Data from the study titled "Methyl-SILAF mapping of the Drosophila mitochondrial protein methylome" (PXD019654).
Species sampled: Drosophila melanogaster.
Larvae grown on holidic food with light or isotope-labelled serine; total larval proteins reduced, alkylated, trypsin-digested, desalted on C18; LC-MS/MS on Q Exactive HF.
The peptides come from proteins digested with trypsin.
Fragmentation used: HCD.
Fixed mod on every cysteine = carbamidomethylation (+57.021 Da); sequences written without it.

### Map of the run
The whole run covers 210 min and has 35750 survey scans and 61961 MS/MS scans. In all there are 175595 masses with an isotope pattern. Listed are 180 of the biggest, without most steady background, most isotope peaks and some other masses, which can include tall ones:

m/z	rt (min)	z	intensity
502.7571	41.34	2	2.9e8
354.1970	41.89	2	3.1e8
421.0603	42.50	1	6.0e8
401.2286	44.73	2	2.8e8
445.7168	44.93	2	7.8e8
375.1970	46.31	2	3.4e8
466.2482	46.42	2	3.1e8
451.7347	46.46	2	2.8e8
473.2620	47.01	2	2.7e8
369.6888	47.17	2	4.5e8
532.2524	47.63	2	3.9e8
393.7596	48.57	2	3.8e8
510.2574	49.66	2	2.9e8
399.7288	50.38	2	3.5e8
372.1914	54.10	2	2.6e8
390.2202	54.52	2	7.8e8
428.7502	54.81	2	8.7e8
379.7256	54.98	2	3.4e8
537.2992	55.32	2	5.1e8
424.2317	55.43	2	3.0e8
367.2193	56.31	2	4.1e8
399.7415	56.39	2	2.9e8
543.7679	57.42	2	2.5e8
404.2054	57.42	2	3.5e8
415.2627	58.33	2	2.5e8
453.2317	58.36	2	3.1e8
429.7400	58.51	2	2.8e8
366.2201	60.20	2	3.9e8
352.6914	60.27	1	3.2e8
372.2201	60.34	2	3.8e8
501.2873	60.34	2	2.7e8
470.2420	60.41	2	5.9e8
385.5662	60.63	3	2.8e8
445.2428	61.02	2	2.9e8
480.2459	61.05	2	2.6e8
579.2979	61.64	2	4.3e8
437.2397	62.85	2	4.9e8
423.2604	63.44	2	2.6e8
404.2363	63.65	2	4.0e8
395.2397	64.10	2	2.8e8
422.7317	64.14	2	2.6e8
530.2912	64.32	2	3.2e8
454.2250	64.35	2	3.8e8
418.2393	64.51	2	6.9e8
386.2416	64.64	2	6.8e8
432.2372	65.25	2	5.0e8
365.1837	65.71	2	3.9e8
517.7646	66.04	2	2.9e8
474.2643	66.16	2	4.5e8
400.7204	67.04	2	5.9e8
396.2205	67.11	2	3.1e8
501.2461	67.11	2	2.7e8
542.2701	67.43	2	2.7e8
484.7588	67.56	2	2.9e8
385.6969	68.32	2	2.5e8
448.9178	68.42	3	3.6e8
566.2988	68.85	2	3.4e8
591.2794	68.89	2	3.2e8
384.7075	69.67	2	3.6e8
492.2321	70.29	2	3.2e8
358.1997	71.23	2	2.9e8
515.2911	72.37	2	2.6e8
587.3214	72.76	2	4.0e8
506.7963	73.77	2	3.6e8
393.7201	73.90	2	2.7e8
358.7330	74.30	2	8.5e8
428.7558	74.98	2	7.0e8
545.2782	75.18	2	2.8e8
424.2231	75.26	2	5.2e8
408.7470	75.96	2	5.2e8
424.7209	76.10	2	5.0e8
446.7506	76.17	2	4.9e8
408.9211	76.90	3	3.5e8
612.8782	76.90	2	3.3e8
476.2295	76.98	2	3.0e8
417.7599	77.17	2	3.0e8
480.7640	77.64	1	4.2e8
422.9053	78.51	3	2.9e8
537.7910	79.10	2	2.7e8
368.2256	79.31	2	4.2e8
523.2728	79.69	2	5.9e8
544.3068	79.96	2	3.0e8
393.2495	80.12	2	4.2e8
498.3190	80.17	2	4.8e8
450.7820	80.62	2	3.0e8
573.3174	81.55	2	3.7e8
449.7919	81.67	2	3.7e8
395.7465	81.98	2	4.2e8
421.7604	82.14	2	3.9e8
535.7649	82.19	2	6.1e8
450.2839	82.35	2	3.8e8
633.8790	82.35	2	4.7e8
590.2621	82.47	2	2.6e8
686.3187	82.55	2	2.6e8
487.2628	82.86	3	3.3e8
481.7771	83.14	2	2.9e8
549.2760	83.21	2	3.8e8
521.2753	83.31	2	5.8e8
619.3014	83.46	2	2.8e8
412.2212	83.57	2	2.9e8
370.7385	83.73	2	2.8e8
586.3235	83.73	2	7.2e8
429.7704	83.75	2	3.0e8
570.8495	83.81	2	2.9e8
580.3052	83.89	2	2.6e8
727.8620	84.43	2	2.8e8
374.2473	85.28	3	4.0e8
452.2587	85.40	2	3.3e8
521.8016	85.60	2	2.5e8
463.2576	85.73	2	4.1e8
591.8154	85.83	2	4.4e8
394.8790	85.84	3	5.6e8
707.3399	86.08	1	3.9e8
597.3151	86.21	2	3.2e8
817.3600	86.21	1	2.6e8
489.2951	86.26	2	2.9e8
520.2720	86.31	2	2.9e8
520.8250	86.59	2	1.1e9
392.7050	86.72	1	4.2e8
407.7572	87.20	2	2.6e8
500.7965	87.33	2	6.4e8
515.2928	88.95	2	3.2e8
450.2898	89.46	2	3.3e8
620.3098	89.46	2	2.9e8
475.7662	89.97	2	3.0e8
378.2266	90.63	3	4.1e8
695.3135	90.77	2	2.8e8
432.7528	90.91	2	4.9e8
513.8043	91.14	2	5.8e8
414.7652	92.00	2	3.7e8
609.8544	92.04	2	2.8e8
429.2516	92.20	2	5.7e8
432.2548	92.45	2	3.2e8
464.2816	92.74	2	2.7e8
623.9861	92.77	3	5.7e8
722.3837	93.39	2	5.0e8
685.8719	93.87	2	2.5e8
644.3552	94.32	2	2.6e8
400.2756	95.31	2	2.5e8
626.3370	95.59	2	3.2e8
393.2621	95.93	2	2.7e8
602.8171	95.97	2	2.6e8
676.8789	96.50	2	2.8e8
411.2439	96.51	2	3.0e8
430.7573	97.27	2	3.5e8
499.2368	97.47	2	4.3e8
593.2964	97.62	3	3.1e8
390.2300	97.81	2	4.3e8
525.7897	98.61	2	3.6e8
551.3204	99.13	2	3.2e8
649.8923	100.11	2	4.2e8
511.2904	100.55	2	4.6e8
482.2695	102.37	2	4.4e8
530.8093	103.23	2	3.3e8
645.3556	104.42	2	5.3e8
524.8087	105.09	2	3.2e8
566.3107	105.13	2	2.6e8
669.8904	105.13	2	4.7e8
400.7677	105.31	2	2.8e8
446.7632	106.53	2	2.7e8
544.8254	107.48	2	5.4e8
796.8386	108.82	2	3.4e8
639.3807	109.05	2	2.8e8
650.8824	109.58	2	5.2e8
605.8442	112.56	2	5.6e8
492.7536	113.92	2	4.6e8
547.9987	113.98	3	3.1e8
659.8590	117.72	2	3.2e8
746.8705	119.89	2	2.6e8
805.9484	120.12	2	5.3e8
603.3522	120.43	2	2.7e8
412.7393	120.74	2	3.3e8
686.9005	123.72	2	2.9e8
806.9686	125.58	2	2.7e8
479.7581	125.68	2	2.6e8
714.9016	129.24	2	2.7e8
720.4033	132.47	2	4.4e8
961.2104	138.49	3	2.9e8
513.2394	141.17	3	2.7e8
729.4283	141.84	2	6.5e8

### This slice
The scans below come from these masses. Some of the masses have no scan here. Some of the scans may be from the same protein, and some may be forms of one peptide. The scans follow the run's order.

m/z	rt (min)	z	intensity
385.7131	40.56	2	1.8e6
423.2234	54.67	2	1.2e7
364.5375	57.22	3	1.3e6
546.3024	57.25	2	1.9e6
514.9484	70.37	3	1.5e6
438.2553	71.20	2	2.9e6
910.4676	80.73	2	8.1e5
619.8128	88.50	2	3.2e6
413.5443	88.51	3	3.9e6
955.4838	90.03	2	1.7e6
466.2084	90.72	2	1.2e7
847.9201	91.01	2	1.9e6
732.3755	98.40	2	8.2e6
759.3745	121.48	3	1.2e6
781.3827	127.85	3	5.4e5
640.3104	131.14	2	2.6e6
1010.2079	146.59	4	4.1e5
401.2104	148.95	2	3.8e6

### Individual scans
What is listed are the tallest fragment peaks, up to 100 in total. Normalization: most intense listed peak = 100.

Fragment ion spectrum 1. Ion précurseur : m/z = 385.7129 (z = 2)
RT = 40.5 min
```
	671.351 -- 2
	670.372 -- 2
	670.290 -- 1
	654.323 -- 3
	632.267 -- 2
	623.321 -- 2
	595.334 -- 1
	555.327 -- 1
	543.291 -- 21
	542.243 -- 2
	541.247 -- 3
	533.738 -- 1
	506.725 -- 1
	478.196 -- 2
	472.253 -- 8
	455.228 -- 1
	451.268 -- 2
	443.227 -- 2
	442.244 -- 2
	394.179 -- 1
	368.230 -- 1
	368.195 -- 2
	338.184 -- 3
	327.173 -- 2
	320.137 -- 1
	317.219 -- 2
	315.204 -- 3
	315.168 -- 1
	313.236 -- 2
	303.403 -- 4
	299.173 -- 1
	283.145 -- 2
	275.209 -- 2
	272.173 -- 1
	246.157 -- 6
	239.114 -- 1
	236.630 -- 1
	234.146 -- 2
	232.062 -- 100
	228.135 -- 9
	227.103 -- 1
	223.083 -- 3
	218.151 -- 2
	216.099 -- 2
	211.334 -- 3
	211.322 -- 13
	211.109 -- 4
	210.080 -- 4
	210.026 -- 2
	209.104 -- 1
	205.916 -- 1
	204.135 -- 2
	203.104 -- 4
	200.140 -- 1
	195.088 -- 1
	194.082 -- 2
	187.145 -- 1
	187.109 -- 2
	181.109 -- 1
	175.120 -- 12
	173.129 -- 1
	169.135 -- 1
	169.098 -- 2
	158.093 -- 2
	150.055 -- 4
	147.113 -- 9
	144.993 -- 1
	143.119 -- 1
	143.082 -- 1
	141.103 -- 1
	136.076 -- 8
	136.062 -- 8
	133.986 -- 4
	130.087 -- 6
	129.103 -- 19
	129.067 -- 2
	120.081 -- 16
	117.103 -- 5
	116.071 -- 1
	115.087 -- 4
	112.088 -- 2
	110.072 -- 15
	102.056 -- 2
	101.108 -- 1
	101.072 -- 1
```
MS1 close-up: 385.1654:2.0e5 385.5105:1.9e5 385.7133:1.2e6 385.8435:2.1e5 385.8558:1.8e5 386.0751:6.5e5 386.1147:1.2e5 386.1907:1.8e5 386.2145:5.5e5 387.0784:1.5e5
What each peak is:
- 147.113: y1 +K
- 204.135: y2 +G
- 317.219: y3 +L
- 555.327: y5 +TH
- 216.099: b2 +TN
- 129.103: y1-H2O
- 130.087: y1-NH3
- 187.109: y2-NH3
- 101.108: K immonium
- 110.072: H immonium
Possible identities: {"TNTHLGK": "doubtful, 25%"}

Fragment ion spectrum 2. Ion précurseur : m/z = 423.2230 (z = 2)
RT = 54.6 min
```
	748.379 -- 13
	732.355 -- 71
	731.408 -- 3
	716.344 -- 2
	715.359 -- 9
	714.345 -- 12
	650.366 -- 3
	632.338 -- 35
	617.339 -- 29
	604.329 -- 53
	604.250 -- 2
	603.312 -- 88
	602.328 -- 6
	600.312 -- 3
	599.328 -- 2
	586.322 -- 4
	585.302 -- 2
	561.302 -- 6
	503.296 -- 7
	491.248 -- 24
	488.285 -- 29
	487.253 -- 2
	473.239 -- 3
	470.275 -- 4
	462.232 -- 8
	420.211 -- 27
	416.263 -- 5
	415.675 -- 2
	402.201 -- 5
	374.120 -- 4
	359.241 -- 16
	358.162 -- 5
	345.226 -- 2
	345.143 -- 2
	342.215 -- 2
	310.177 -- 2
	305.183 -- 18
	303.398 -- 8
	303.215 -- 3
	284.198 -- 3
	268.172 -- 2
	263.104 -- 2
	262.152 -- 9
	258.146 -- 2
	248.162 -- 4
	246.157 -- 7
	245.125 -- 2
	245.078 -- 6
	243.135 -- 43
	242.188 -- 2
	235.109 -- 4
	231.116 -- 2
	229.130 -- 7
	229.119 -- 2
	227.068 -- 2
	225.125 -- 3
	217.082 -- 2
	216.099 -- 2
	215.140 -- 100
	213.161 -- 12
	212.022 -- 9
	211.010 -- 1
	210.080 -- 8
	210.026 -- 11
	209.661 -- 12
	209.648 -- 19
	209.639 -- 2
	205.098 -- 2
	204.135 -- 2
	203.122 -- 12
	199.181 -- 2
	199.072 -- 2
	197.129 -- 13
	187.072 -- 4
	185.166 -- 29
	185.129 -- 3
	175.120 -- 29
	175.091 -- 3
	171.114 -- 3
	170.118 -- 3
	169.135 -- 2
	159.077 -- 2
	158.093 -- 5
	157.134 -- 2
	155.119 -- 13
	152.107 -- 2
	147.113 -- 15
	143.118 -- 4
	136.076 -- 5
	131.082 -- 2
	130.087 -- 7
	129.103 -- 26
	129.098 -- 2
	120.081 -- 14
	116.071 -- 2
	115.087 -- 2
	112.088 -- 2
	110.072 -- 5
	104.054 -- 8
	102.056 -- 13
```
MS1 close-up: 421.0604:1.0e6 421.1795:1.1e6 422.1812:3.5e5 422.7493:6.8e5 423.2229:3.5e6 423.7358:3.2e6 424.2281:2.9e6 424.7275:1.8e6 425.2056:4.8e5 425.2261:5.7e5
What each peak is:
- 175.120: y1 +R
- 246.157: y2 +A
- 359.241: y3 +I
- 488.285: y4 +E
- 603.312: y5 +D
- 732.355: y6 +E
- 243.135: b2 +IE
- 358.162: b3 +D
- 158.093: y1-NH3
- 229.130: y2-NH3
- 342.215: y3-NH3
- 470.275: y4-H2O
- 585.302: y5-H2O
- 714.345: y6-H2O
- 225.125: b2-H2O
- 215.140: a2
- 157.134: internal IA-CO
- 185.129: internal IA
- 217.082: internal ED-CO
- 227.068: internal ED-H2O
- 245.078: internal ED
- 374.120: internal EDE
- 102.056: E immonium
- 112.088: R-NH3 immonium
Possible identities: {"IEDEIAR": "confident, 99%"}

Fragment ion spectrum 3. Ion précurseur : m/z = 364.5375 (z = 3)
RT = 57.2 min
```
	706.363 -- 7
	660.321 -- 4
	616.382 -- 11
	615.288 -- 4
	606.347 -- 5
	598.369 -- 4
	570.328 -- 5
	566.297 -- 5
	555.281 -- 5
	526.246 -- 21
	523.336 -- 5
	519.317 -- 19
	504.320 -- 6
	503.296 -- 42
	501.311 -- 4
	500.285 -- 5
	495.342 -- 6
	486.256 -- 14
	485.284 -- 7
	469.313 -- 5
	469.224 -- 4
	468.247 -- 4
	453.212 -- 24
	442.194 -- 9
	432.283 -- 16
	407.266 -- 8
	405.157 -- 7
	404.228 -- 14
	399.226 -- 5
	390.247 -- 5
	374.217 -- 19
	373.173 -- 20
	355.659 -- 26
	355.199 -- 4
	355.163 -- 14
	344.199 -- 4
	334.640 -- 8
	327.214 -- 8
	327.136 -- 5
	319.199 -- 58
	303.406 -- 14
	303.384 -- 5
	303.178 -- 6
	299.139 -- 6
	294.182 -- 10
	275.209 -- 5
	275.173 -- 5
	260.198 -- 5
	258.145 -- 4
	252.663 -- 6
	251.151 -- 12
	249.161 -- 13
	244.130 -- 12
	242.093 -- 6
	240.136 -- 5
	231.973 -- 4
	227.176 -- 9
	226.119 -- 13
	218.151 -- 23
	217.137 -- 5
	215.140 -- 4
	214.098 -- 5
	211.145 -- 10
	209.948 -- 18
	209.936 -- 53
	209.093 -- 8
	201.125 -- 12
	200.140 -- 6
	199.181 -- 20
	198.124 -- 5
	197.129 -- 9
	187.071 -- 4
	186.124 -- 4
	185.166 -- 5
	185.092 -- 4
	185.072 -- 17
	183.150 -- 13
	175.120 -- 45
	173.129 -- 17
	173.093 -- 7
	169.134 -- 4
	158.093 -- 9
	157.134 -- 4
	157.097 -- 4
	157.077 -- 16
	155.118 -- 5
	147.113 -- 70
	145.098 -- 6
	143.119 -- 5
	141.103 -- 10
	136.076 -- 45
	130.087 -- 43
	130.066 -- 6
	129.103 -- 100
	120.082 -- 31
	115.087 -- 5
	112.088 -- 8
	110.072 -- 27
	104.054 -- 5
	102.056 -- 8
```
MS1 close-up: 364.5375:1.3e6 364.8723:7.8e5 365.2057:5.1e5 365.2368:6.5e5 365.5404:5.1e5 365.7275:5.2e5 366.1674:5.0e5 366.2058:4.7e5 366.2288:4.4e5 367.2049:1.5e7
What each peak is:
- 147.113: y1 +K
- 218.151: y2 +A
- 319.199: y3 +T
- 432.283: y4 +I
- 519.317: y5 +S
- 606.347: y6 +S
- 244.130: b2 +DK
- 373.173: b3 +E
- 486.256: b4 +L
- 660.321: b6 +SS
- 129.103: y1-H2O
- 130.087: y1-NH3
- 200.140: y2-H2O
- 201.125: y2-NH3
- 226.119: b2-H2O
- 355.163: b3-H2O
- 468.247: b4-H2O
- 555.281: b5-H2O
- 102.056: E immonium
Possible identities: {"DKELSSITAK": "confident, 99%"}

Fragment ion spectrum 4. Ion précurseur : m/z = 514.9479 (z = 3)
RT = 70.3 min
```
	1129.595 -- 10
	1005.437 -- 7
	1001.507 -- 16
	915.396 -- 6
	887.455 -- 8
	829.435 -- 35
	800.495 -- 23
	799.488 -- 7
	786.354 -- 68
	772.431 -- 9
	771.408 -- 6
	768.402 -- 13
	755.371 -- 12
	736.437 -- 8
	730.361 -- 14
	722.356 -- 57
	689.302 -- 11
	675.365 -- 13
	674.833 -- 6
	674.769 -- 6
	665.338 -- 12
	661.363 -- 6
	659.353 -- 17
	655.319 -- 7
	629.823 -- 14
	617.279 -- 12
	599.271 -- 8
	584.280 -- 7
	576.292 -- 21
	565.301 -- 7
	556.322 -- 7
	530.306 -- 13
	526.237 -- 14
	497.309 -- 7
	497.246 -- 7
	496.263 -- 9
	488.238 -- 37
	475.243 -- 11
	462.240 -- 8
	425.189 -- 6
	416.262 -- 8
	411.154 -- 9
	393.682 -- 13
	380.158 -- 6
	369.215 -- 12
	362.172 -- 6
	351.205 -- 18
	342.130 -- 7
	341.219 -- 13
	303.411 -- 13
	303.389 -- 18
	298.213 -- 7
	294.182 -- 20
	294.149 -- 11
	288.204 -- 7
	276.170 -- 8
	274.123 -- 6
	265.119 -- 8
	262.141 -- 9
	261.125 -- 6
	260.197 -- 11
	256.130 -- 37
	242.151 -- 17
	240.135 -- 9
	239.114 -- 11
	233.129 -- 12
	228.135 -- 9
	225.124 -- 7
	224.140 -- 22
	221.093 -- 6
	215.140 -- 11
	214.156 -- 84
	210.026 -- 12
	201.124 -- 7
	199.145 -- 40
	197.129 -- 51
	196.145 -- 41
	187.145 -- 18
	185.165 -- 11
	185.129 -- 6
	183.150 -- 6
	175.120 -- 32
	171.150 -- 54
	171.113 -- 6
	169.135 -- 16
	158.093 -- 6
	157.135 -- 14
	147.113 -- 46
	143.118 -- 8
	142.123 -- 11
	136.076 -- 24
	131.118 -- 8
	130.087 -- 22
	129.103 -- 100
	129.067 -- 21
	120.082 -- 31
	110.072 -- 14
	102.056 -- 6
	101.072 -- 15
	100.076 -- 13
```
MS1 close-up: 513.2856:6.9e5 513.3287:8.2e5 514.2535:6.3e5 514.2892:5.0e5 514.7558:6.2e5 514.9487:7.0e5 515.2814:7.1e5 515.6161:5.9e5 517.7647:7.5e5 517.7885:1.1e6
What each peak is:
- 175.120: y1 +R
- 288.204: y2 +L
- 416.262: y3 +Q
- 530.306: y4 +N
- 659.353: y5 +E
- 772.431: y6 +L
- 887.455: y7 +D
- 1001.507: y8 +N
- 1129.595: y9 +K
- 565.301: y9++
- 215.140: b2 +LT
- 771.408: b7
- 158.093: y1-NH3
- 197.129: b2-H2O
- 187.145: a2
- 101.072: Q immonium
- 102.056: E immonium
Possible identities: {"LTAQKNDLENQLR": "fairly confident, 90%"}

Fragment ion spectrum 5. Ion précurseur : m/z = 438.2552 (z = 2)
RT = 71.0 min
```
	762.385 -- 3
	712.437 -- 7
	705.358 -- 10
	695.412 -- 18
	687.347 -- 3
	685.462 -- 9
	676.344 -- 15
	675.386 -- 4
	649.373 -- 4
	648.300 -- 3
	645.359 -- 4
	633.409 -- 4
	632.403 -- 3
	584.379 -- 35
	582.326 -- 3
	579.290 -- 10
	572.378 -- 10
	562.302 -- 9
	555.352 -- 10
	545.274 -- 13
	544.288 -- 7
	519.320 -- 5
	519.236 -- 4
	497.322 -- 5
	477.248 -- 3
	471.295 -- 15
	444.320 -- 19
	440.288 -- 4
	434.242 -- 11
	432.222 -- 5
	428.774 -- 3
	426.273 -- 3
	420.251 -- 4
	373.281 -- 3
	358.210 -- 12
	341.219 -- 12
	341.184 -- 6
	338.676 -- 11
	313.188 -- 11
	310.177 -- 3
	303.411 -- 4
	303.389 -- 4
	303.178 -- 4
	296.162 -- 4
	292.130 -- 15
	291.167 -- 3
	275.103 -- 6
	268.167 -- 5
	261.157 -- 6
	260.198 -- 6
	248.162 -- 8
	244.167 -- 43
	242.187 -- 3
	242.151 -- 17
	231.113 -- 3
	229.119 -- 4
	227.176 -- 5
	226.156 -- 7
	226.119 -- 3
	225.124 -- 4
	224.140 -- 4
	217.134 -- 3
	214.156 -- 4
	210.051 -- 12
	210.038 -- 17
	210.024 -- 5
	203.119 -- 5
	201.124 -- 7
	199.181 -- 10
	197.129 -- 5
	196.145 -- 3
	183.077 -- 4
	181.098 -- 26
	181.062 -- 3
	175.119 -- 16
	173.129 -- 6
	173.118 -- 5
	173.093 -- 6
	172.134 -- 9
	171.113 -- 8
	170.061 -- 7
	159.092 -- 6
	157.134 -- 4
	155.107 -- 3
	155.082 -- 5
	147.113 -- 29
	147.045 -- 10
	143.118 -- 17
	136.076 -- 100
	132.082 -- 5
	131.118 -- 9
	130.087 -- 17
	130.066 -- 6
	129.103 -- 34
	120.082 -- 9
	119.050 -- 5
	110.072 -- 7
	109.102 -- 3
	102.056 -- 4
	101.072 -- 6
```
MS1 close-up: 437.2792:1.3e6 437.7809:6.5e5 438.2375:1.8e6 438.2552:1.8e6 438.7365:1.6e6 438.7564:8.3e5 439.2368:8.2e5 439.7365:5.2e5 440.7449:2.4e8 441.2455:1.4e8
What each peak is:
- 147.113: y1 +K
- 244.167: y2 +P
- 358.210: y3 +N
- 471.295: y4 +L
- 584.379: y5 +I
- 712.437: y6 +Q
- 292.130: b2 +YQ
- 129.103: y1-H2O
- 130.087: y1-NH3
- 226.156: y2-H2O
- 341.184: y3-NH3
- 695.412: y6-NH3
- 275.103: b2-NH3
- 341.219: internal ILN
- 101.072: Q immonium
- 136.076: Y immonium
Possible identities: {"YQILNPK": "confident, 99%"}

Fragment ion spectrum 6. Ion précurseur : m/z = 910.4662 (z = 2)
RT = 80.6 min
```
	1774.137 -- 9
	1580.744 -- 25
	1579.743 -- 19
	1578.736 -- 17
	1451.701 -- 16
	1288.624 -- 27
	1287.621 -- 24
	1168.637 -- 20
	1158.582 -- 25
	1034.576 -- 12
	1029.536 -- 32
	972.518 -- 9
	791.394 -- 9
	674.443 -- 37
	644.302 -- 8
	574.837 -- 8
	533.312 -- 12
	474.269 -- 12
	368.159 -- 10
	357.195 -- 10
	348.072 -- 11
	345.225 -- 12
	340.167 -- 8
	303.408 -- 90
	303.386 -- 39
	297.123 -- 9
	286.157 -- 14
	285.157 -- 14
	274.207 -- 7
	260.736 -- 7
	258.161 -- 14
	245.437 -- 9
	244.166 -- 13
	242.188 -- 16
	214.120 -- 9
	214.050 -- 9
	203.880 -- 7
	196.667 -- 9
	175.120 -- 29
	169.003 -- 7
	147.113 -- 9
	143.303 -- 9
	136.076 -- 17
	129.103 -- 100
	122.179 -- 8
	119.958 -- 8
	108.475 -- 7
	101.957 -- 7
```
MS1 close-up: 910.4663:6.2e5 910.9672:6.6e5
What each peak is:
- 175.120: y1 +R
- 345.225: y3 +AV
- 474.269: y4 +E
- 972.518: y8
- 1029.536: y9 +G
- 1158.582: y10 +E
- 1287.621: y11 +E
- 1578.736: y14 +GAY
- 242.188: b2 +LK
- 533.312: b5 +GAY
- 791.394: b7 +EE
- 136.076: Y immonium
- 1288.624: y11 iso1
- 1579.743: y14 iso1
- 1580.744: y14 iso2
Possible identities: {"LKGAYEEGQEQLEAVR": "confident, 99%"}

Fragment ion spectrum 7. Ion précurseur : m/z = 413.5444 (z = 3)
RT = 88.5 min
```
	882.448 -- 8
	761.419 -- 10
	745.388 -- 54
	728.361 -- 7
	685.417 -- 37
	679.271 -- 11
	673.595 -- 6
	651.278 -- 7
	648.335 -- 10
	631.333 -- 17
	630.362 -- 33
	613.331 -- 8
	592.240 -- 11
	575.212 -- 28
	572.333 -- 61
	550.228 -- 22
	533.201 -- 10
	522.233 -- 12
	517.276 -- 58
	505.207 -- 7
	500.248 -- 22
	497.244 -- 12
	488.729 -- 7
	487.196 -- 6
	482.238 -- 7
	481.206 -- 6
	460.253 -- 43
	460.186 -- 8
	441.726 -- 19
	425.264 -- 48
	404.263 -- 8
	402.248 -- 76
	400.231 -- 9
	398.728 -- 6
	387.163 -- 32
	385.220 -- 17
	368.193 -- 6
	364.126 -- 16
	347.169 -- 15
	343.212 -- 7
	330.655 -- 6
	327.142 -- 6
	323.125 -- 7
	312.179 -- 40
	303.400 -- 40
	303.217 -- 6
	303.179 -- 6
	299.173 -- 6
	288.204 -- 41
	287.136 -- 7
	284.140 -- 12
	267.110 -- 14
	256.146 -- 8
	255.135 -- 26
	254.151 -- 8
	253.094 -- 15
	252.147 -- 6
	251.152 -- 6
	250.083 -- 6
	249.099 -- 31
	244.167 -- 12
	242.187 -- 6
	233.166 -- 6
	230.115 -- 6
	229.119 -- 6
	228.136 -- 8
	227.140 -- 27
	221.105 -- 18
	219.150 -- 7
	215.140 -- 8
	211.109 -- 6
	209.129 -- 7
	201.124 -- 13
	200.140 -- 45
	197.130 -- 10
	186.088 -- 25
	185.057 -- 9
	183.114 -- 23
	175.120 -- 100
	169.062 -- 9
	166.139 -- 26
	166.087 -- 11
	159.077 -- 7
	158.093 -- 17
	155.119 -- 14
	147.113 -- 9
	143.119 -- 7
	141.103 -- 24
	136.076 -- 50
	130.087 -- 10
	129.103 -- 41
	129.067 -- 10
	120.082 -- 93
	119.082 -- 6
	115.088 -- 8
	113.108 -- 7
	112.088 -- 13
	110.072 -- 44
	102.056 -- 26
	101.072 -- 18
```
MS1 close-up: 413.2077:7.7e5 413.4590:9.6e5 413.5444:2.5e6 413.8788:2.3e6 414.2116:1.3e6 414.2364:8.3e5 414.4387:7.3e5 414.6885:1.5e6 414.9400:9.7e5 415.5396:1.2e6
What each peak is:
- 175.120: y1 +R
- 288.204: y2 +L
- 402.248: y3 +N
- 517.276: y4 +D
- 630.362: y5 +L
- 745.388: y6 +D
- 882.448: y7 +H
- 441.726: y7++
- 228.136: b2 +NL
- 158.093: y1-NH3
- 385.220: y3-NH3
- 500.248: y4-NH3
- 613.331: y5-NH3
- 728.361: y6-NH3
- 497.244: y8-H2O++
- 211.109: b2-NH3
- 592.240: b5-NH3
- 200.140: a2
- 481.206: internal HDLD
- 102.056: E immonium
- 110.072: H immonium
- 112.088: R-NH3 immonium
Possible identities: {"NLEHDLDNLR": "confident, 99%"}

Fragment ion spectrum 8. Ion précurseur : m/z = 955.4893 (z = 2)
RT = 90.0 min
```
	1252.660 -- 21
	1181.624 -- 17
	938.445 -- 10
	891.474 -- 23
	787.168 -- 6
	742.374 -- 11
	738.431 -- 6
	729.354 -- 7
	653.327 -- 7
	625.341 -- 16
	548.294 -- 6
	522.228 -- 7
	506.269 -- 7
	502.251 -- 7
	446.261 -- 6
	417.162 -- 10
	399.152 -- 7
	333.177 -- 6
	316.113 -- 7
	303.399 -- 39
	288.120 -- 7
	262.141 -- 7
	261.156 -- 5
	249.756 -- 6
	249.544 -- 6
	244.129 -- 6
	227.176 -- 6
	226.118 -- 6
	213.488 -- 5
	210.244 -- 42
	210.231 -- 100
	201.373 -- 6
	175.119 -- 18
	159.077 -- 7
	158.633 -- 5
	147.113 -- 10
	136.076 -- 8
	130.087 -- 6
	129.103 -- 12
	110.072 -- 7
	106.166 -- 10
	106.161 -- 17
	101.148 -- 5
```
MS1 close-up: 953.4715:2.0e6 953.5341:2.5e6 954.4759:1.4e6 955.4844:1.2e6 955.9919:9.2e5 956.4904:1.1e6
What each peak is:
- 147.113: y1 +K
- 261.156: y2 +N
- 625.341: y5 +NHL
- 738.431: y6 +I
- 1181.624: y10
- 1252.660: y11 +A
- 159.077: b2 +TG
- 288.120: b3 +E
- 417.162: b4 +E
- 729.354: b7 +LQA
- 129.103: y1-H2O
- 130.087: y1-NH3
- 244.129: y2-NH3
- 399.152: b4-H2O
- 316.113: internal GEE
- 110.072: H immonium
Possible identities: {"TGEELQAAEDKINHLNK": "confident, 99%"}

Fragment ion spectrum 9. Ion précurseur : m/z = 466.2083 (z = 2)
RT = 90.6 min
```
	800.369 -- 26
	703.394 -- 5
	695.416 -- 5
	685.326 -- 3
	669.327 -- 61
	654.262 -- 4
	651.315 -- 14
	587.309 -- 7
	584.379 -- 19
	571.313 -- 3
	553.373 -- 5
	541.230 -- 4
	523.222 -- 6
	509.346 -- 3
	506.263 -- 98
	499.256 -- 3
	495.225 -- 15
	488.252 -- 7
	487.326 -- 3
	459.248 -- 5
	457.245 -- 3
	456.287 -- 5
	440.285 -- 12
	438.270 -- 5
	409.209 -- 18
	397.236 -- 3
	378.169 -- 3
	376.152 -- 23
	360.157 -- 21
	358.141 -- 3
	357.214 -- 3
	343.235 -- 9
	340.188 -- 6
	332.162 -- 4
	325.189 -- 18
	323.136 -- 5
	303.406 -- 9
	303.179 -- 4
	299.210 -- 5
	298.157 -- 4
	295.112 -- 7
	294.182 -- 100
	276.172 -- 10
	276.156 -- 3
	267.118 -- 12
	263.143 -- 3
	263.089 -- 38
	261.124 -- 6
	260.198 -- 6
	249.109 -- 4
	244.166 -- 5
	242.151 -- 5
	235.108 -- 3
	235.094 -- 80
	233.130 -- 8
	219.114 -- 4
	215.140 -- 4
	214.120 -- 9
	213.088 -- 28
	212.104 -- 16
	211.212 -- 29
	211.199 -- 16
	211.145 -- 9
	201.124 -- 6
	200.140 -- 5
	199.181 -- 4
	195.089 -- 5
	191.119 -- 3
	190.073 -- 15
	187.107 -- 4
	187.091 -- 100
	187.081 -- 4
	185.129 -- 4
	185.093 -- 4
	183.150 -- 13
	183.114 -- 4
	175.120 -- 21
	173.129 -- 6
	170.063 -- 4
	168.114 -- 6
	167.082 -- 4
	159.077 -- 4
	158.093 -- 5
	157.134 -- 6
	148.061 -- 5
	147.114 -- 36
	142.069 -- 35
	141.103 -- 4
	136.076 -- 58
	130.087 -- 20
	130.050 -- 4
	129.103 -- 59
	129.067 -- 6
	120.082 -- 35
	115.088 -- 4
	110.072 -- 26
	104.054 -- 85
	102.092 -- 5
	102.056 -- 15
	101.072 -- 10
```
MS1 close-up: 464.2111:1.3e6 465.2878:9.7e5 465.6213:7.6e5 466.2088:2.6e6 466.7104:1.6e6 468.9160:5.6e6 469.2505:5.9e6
What each peak is:
- 147.114: y1 +K
- 294.182: y2 +F
- 409.209: y3 +D
- 506.263: y4 +P
- 669.327: y5 +Y
- 800.369: y6 +M
- 263.089: b2 +MM
- 129.103: y1-H2O
- 130.087: y1-NH3
- 276.172: y2-H2O
- 488.252: y4-H2O
- 651.315: y5-H2O
- 235.094: a2
- 185.093: internal PD-CO
- 213.088: internal PD
- 233.130: internal YP-CO
- 261.124: internal YP
- 267.118: internal MY-CO
- 295.112: internal MY
- 360.157: internal PDF
- 376.152: internal YPD
- 523.222: internal YPDF
- 104.054: M immonium
- 120.082: F immonium
- 136.076: Y immonium
Possible identities: {"MMYPDFK": "confident, 99%"}

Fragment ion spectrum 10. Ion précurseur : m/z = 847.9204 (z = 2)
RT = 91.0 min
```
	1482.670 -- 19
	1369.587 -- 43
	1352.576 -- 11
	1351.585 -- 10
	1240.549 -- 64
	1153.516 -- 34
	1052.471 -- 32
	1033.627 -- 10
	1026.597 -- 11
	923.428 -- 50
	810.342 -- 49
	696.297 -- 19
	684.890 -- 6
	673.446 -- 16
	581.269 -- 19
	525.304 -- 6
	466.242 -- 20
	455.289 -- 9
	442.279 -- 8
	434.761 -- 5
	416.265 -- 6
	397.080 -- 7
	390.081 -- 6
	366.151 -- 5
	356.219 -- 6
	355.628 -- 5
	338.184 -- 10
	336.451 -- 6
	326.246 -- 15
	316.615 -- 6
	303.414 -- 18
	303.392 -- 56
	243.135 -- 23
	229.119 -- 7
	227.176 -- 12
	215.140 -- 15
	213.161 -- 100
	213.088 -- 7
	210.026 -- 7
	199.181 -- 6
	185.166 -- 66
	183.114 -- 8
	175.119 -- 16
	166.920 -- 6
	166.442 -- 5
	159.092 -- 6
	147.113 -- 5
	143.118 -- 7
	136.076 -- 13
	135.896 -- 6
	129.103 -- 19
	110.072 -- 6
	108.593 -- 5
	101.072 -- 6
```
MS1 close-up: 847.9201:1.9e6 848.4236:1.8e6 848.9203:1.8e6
What each peak is:
- 175.119: y1 +R
- 338.184: y2 +Y
- 466.242: y3 +Q
- 581.269: y4 +D
- 696.297: y5 +D
- 810.342: y6 +N
- 923.428: y7 +L
- 1052.471: y8 +E
- 1153.516: y9 +T
- 1240.549: y10 +S
- 1369.587: y11 +E
- 1482.670: y12 +I
- 213.161: b2 +VL
- 326.246: b3 +I
- 455.289: b4 +E
- 1351.585: y11-H2O
- 1352.576: y11-NH3
- 185.166: a2
- 199.181: internal LI-CO
- 215.140: internal IE-CO
- 227.176: internal LI
- 243.135: internal IE
- 356.219: internal LIE
- 101.072: Q immonium
- 136.076: Y immonium
Possible identities: {"VLIESTELNDDQYR": "confident, 99%"}

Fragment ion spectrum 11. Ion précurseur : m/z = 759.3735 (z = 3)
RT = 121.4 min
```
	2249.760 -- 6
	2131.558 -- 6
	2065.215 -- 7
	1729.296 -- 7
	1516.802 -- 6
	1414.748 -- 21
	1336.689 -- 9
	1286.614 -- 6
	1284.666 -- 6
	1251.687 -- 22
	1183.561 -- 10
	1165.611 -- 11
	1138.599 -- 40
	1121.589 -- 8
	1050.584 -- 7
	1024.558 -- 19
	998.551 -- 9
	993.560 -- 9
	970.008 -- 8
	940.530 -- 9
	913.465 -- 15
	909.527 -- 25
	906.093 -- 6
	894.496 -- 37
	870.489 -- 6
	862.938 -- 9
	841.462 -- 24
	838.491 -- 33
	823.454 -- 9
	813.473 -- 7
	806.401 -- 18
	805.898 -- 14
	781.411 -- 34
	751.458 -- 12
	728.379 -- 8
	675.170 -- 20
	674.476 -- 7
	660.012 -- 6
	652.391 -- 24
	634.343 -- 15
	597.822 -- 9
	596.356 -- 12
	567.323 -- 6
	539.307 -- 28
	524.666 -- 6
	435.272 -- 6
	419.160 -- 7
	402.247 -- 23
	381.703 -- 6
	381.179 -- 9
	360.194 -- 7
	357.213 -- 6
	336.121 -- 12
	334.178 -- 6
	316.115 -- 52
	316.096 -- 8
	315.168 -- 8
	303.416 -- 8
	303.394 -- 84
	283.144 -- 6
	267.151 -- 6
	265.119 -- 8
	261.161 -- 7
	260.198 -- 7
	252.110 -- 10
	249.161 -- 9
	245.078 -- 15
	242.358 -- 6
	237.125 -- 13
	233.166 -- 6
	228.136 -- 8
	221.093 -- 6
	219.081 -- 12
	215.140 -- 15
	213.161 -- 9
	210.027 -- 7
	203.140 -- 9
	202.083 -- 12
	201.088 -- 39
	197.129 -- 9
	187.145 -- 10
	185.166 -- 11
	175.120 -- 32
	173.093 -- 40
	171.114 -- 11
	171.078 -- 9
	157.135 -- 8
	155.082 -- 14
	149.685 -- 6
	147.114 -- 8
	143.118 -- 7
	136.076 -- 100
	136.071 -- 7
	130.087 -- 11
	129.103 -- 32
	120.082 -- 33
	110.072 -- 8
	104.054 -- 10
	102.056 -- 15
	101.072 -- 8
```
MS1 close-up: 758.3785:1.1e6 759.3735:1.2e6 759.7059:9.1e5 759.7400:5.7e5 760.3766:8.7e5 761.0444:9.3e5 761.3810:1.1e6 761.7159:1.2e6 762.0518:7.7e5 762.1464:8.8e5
What each peak is:
- 175.120: y1 +R
- 402.247: y3 +NL
- 539.307: y4 +H
- 652.391: y5 +L
- 751.458: y6 +V
- 838.491: y7 +S
- 909.527: y8 +A
- 1024.558: y9 +D
- 1138.599: y10 +N
- 1251.687: y11 +L
- 1414.748: y12 +Y
- 201.088: b2 +AE
- 316.115: b3 +D
- 173.093: a2
- 315.168: internal SNL
- 102.056: E immonium
- 104.054: M immonium
- 110.072: H immonium
- 136.076: Y immonium
Possible identities: {"AEDMSNLTYLNDASVLHNLR": "confident, 99%"}

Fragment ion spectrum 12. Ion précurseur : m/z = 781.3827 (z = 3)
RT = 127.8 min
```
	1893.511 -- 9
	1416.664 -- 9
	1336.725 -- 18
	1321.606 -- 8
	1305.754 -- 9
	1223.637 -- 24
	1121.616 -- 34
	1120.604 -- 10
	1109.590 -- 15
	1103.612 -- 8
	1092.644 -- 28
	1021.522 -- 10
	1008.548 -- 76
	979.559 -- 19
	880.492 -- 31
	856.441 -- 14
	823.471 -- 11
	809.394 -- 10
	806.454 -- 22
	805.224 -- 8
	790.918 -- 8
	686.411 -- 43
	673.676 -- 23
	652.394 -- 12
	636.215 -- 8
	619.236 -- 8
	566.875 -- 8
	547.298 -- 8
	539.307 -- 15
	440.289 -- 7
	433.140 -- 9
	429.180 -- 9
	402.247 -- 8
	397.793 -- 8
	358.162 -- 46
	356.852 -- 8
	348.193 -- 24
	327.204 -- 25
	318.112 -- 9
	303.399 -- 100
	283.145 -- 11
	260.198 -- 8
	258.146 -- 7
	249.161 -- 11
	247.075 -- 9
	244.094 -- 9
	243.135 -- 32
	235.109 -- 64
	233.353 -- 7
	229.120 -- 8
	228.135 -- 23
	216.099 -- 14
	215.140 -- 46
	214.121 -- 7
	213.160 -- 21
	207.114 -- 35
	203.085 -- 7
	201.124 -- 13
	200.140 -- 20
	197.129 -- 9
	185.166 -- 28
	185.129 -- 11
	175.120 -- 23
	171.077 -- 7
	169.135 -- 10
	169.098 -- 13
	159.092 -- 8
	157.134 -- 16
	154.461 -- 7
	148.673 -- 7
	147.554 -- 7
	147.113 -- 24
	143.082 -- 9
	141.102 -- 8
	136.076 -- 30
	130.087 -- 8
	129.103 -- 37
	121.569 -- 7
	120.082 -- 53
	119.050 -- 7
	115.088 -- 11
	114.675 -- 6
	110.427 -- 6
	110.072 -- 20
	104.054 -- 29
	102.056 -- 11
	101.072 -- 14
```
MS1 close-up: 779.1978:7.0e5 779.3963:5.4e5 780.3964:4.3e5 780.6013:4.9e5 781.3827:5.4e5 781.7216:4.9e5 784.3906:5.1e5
What each peak is:
- 175.120: y1 +R
- 402.247: y3 +NL
- 539.307: y4 +H
- 652.394: y5 +L
- 1008.548: y8 +PCV
- 1109.590: y9 +T
- 1223.637: y10 +N
- 1336.725: y11 +L
- 243.135: b2 +IE
- 358.162: b3 +D
- 215.140: a2
- 318.112: internal DMA
- 327.204: internal VLN
- 433.140: internal DMAD
- 102.056: E immonium
- 104.054: M immonium
- 110.072: H immonium
Possible identities: {"IEDMADMTVLNTPCVLHNLR": "confident, 99%"}

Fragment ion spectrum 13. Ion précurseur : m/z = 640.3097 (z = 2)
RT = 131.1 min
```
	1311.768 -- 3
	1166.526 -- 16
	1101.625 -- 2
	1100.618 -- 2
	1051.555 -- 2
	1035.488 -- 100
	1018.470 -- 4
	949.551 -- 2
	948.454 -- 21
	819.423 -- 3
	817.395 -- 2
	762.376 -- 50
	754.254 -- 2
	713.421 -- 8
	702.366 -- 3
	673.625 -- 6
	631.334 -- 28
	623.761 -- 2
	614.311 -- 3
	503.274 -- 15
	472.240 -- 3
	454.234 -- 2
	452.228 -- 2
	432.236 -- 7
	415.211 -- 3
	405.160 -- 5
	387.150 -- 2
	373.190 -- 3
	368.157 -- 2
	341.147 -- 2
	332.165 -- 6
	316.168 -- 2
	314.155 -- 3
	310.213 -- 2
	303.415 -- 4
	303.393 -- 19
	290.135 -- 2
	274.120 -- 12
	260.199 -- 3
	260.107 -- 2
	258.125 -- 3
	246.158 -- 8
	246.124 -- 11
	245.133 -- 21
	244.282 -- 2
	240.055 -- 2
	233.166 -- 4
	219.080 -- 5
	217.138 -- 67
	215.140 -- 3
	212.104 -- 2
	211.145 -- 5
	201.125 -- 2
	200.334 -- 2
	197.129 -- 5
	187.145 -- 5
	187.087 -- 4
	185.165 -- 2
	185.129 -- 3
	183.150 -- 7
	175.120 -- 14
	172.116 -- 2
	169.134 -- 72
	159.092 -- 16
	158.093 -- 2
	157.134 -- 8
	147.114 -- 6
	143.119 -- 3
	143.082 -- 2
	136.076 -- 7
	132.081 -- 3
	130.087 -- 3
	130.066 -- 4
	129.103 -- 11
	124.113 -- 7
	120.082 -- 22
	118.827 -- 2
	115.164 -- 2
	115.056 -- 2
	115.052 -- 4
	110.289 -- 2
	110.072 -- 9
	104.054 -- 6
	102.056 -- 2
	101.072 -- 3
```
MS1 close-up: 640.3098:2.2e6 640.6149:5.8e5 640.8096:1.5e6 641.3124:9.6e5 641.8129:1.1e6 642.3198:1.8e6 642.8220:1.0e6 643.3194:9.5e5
What each peak is:
- 175.120: y1 +R
- 246.158: y2 +A
- 432.236: y3 +W
- 503.274: y4 +A
- 631.334: y5 +Q
- 316.168: y5++
- 762.376: y6 +M
- 948.454: y7 +W
- 1035.488: y8 +S
- 1166.526: y9 +M
- 245.133: b2 +IM
- 332.165: b3 +S
- 158.093: y1-NH3
- 415.211: y3-NH3
- 614.311: y5-NH3
- 314.155: b3-H2O
- 217.138: a2
- 219.080: internal MS
- 246.124: internal SW-CO
- 258.125: internal AW
- 260.107: internal MQ
- 274.120: internal SW
- 387.150: internal MSW-H2O
- 405.160: internal MSW
- 101.072: Q immonium
- 104.054: M immonium
- 159.092: W immonium
Possible identities: {"IMSWMQAWAR": "confident, 99%"}

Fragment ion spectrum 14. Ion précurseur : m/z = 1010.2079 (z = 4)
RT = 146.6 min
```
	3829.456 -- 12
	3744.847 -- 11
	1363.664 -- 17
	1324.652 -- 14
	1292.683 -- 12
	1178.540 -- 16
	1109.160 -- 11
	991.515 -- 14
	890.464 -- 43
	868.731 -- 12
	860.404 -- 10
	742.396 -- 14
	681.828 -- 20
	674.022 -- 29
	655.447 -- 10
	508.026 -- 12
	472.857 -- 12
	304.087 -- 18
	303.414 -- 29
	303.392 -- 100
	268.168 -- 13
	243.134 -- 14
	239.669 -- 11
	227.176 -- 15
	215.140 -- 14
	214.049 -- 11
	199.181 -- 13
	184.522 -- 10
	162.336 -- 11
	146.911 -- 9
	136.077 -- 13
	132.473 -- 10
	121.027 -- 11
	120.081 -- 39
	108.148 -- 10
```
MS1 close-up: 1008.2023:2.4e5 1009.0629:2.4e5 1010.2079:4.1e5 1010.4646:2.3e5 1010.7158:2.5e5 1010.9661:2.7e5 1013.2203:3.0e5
What each peak is: nothing assigned
Possible identities: unidentified

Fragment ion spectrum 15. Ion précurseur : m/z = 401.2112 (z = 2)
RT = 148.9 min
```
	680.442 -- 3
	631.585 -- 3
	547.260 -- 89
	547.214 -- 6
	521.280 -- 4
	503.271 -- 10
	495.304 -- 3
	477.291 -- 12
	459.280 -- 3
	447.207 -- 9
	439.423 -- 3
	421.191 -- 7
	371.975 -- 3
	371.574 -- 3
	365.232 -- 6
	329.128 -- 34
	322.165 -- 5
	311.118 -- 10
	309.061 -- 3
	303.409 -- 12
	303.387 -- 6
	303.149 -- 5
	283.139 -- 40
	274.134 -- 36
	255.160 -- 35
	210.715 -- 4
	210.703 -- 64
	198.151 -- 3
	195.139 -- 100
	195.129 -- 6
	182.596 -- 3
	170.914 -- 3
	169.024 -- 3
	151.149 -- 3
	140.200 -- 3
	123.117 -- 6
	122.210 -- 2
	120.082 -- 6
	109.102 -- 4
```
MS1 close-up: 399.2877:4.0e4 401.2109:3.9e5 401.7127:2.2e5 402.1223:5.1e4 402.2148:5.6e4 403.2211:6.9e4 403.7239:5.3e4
What each peak is: nothing assigned
Possible identities: not identified

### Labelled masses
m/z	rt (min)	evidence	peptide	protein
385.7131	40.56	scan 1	TNTHLGK (only a guess)	Mhc, if the peptide is right
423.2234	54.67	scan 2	IEDEIAR	Mhc
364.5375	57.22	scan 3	DKELSSITAK	Mhc
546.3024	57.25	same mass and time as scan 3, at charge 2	DKELSSITAK	Mhc
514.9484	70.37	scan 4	LTAQKNDLENQLR	Mhc
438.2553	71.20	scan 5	YQILNPK	a variant or close relative of Mhc
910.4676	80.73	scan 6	LKGAYEEGQEQLEAVR	Mhc
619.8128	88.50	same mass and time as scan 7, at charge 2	NLEHDLDNLR	Mhc
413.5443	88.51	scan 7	NLEHDLDNLR	Mhc
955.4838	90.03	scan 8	TGEELQAAEDKINHLNK	Mhc
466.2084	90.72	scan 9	MMYPDFK	Mhc
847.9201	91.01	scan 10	VLIESTELNDDQYR	a variant or close relative of Mhc
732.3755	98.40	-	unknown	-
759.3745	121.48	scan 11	AEDMSNLTYLNDASVLHNLR	a variant or close relative of Mhc
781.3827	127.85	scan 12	IEDMADMTVLNTPCVLHNLR	Mhc
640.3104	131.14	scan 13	IMSWMQAWAR	Mhc
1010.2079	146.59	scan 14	unknown	-
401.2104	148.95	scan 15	unknown	-

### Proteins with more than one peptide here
- Scans 2, 3, 4, 5, 6, 7, 8, 9, 10, 11, 12 and 13: 12 peptides of Myosin heavy chain, muscle (Mhc, P05661) or of its close relatives. Scan 1 may belong here too.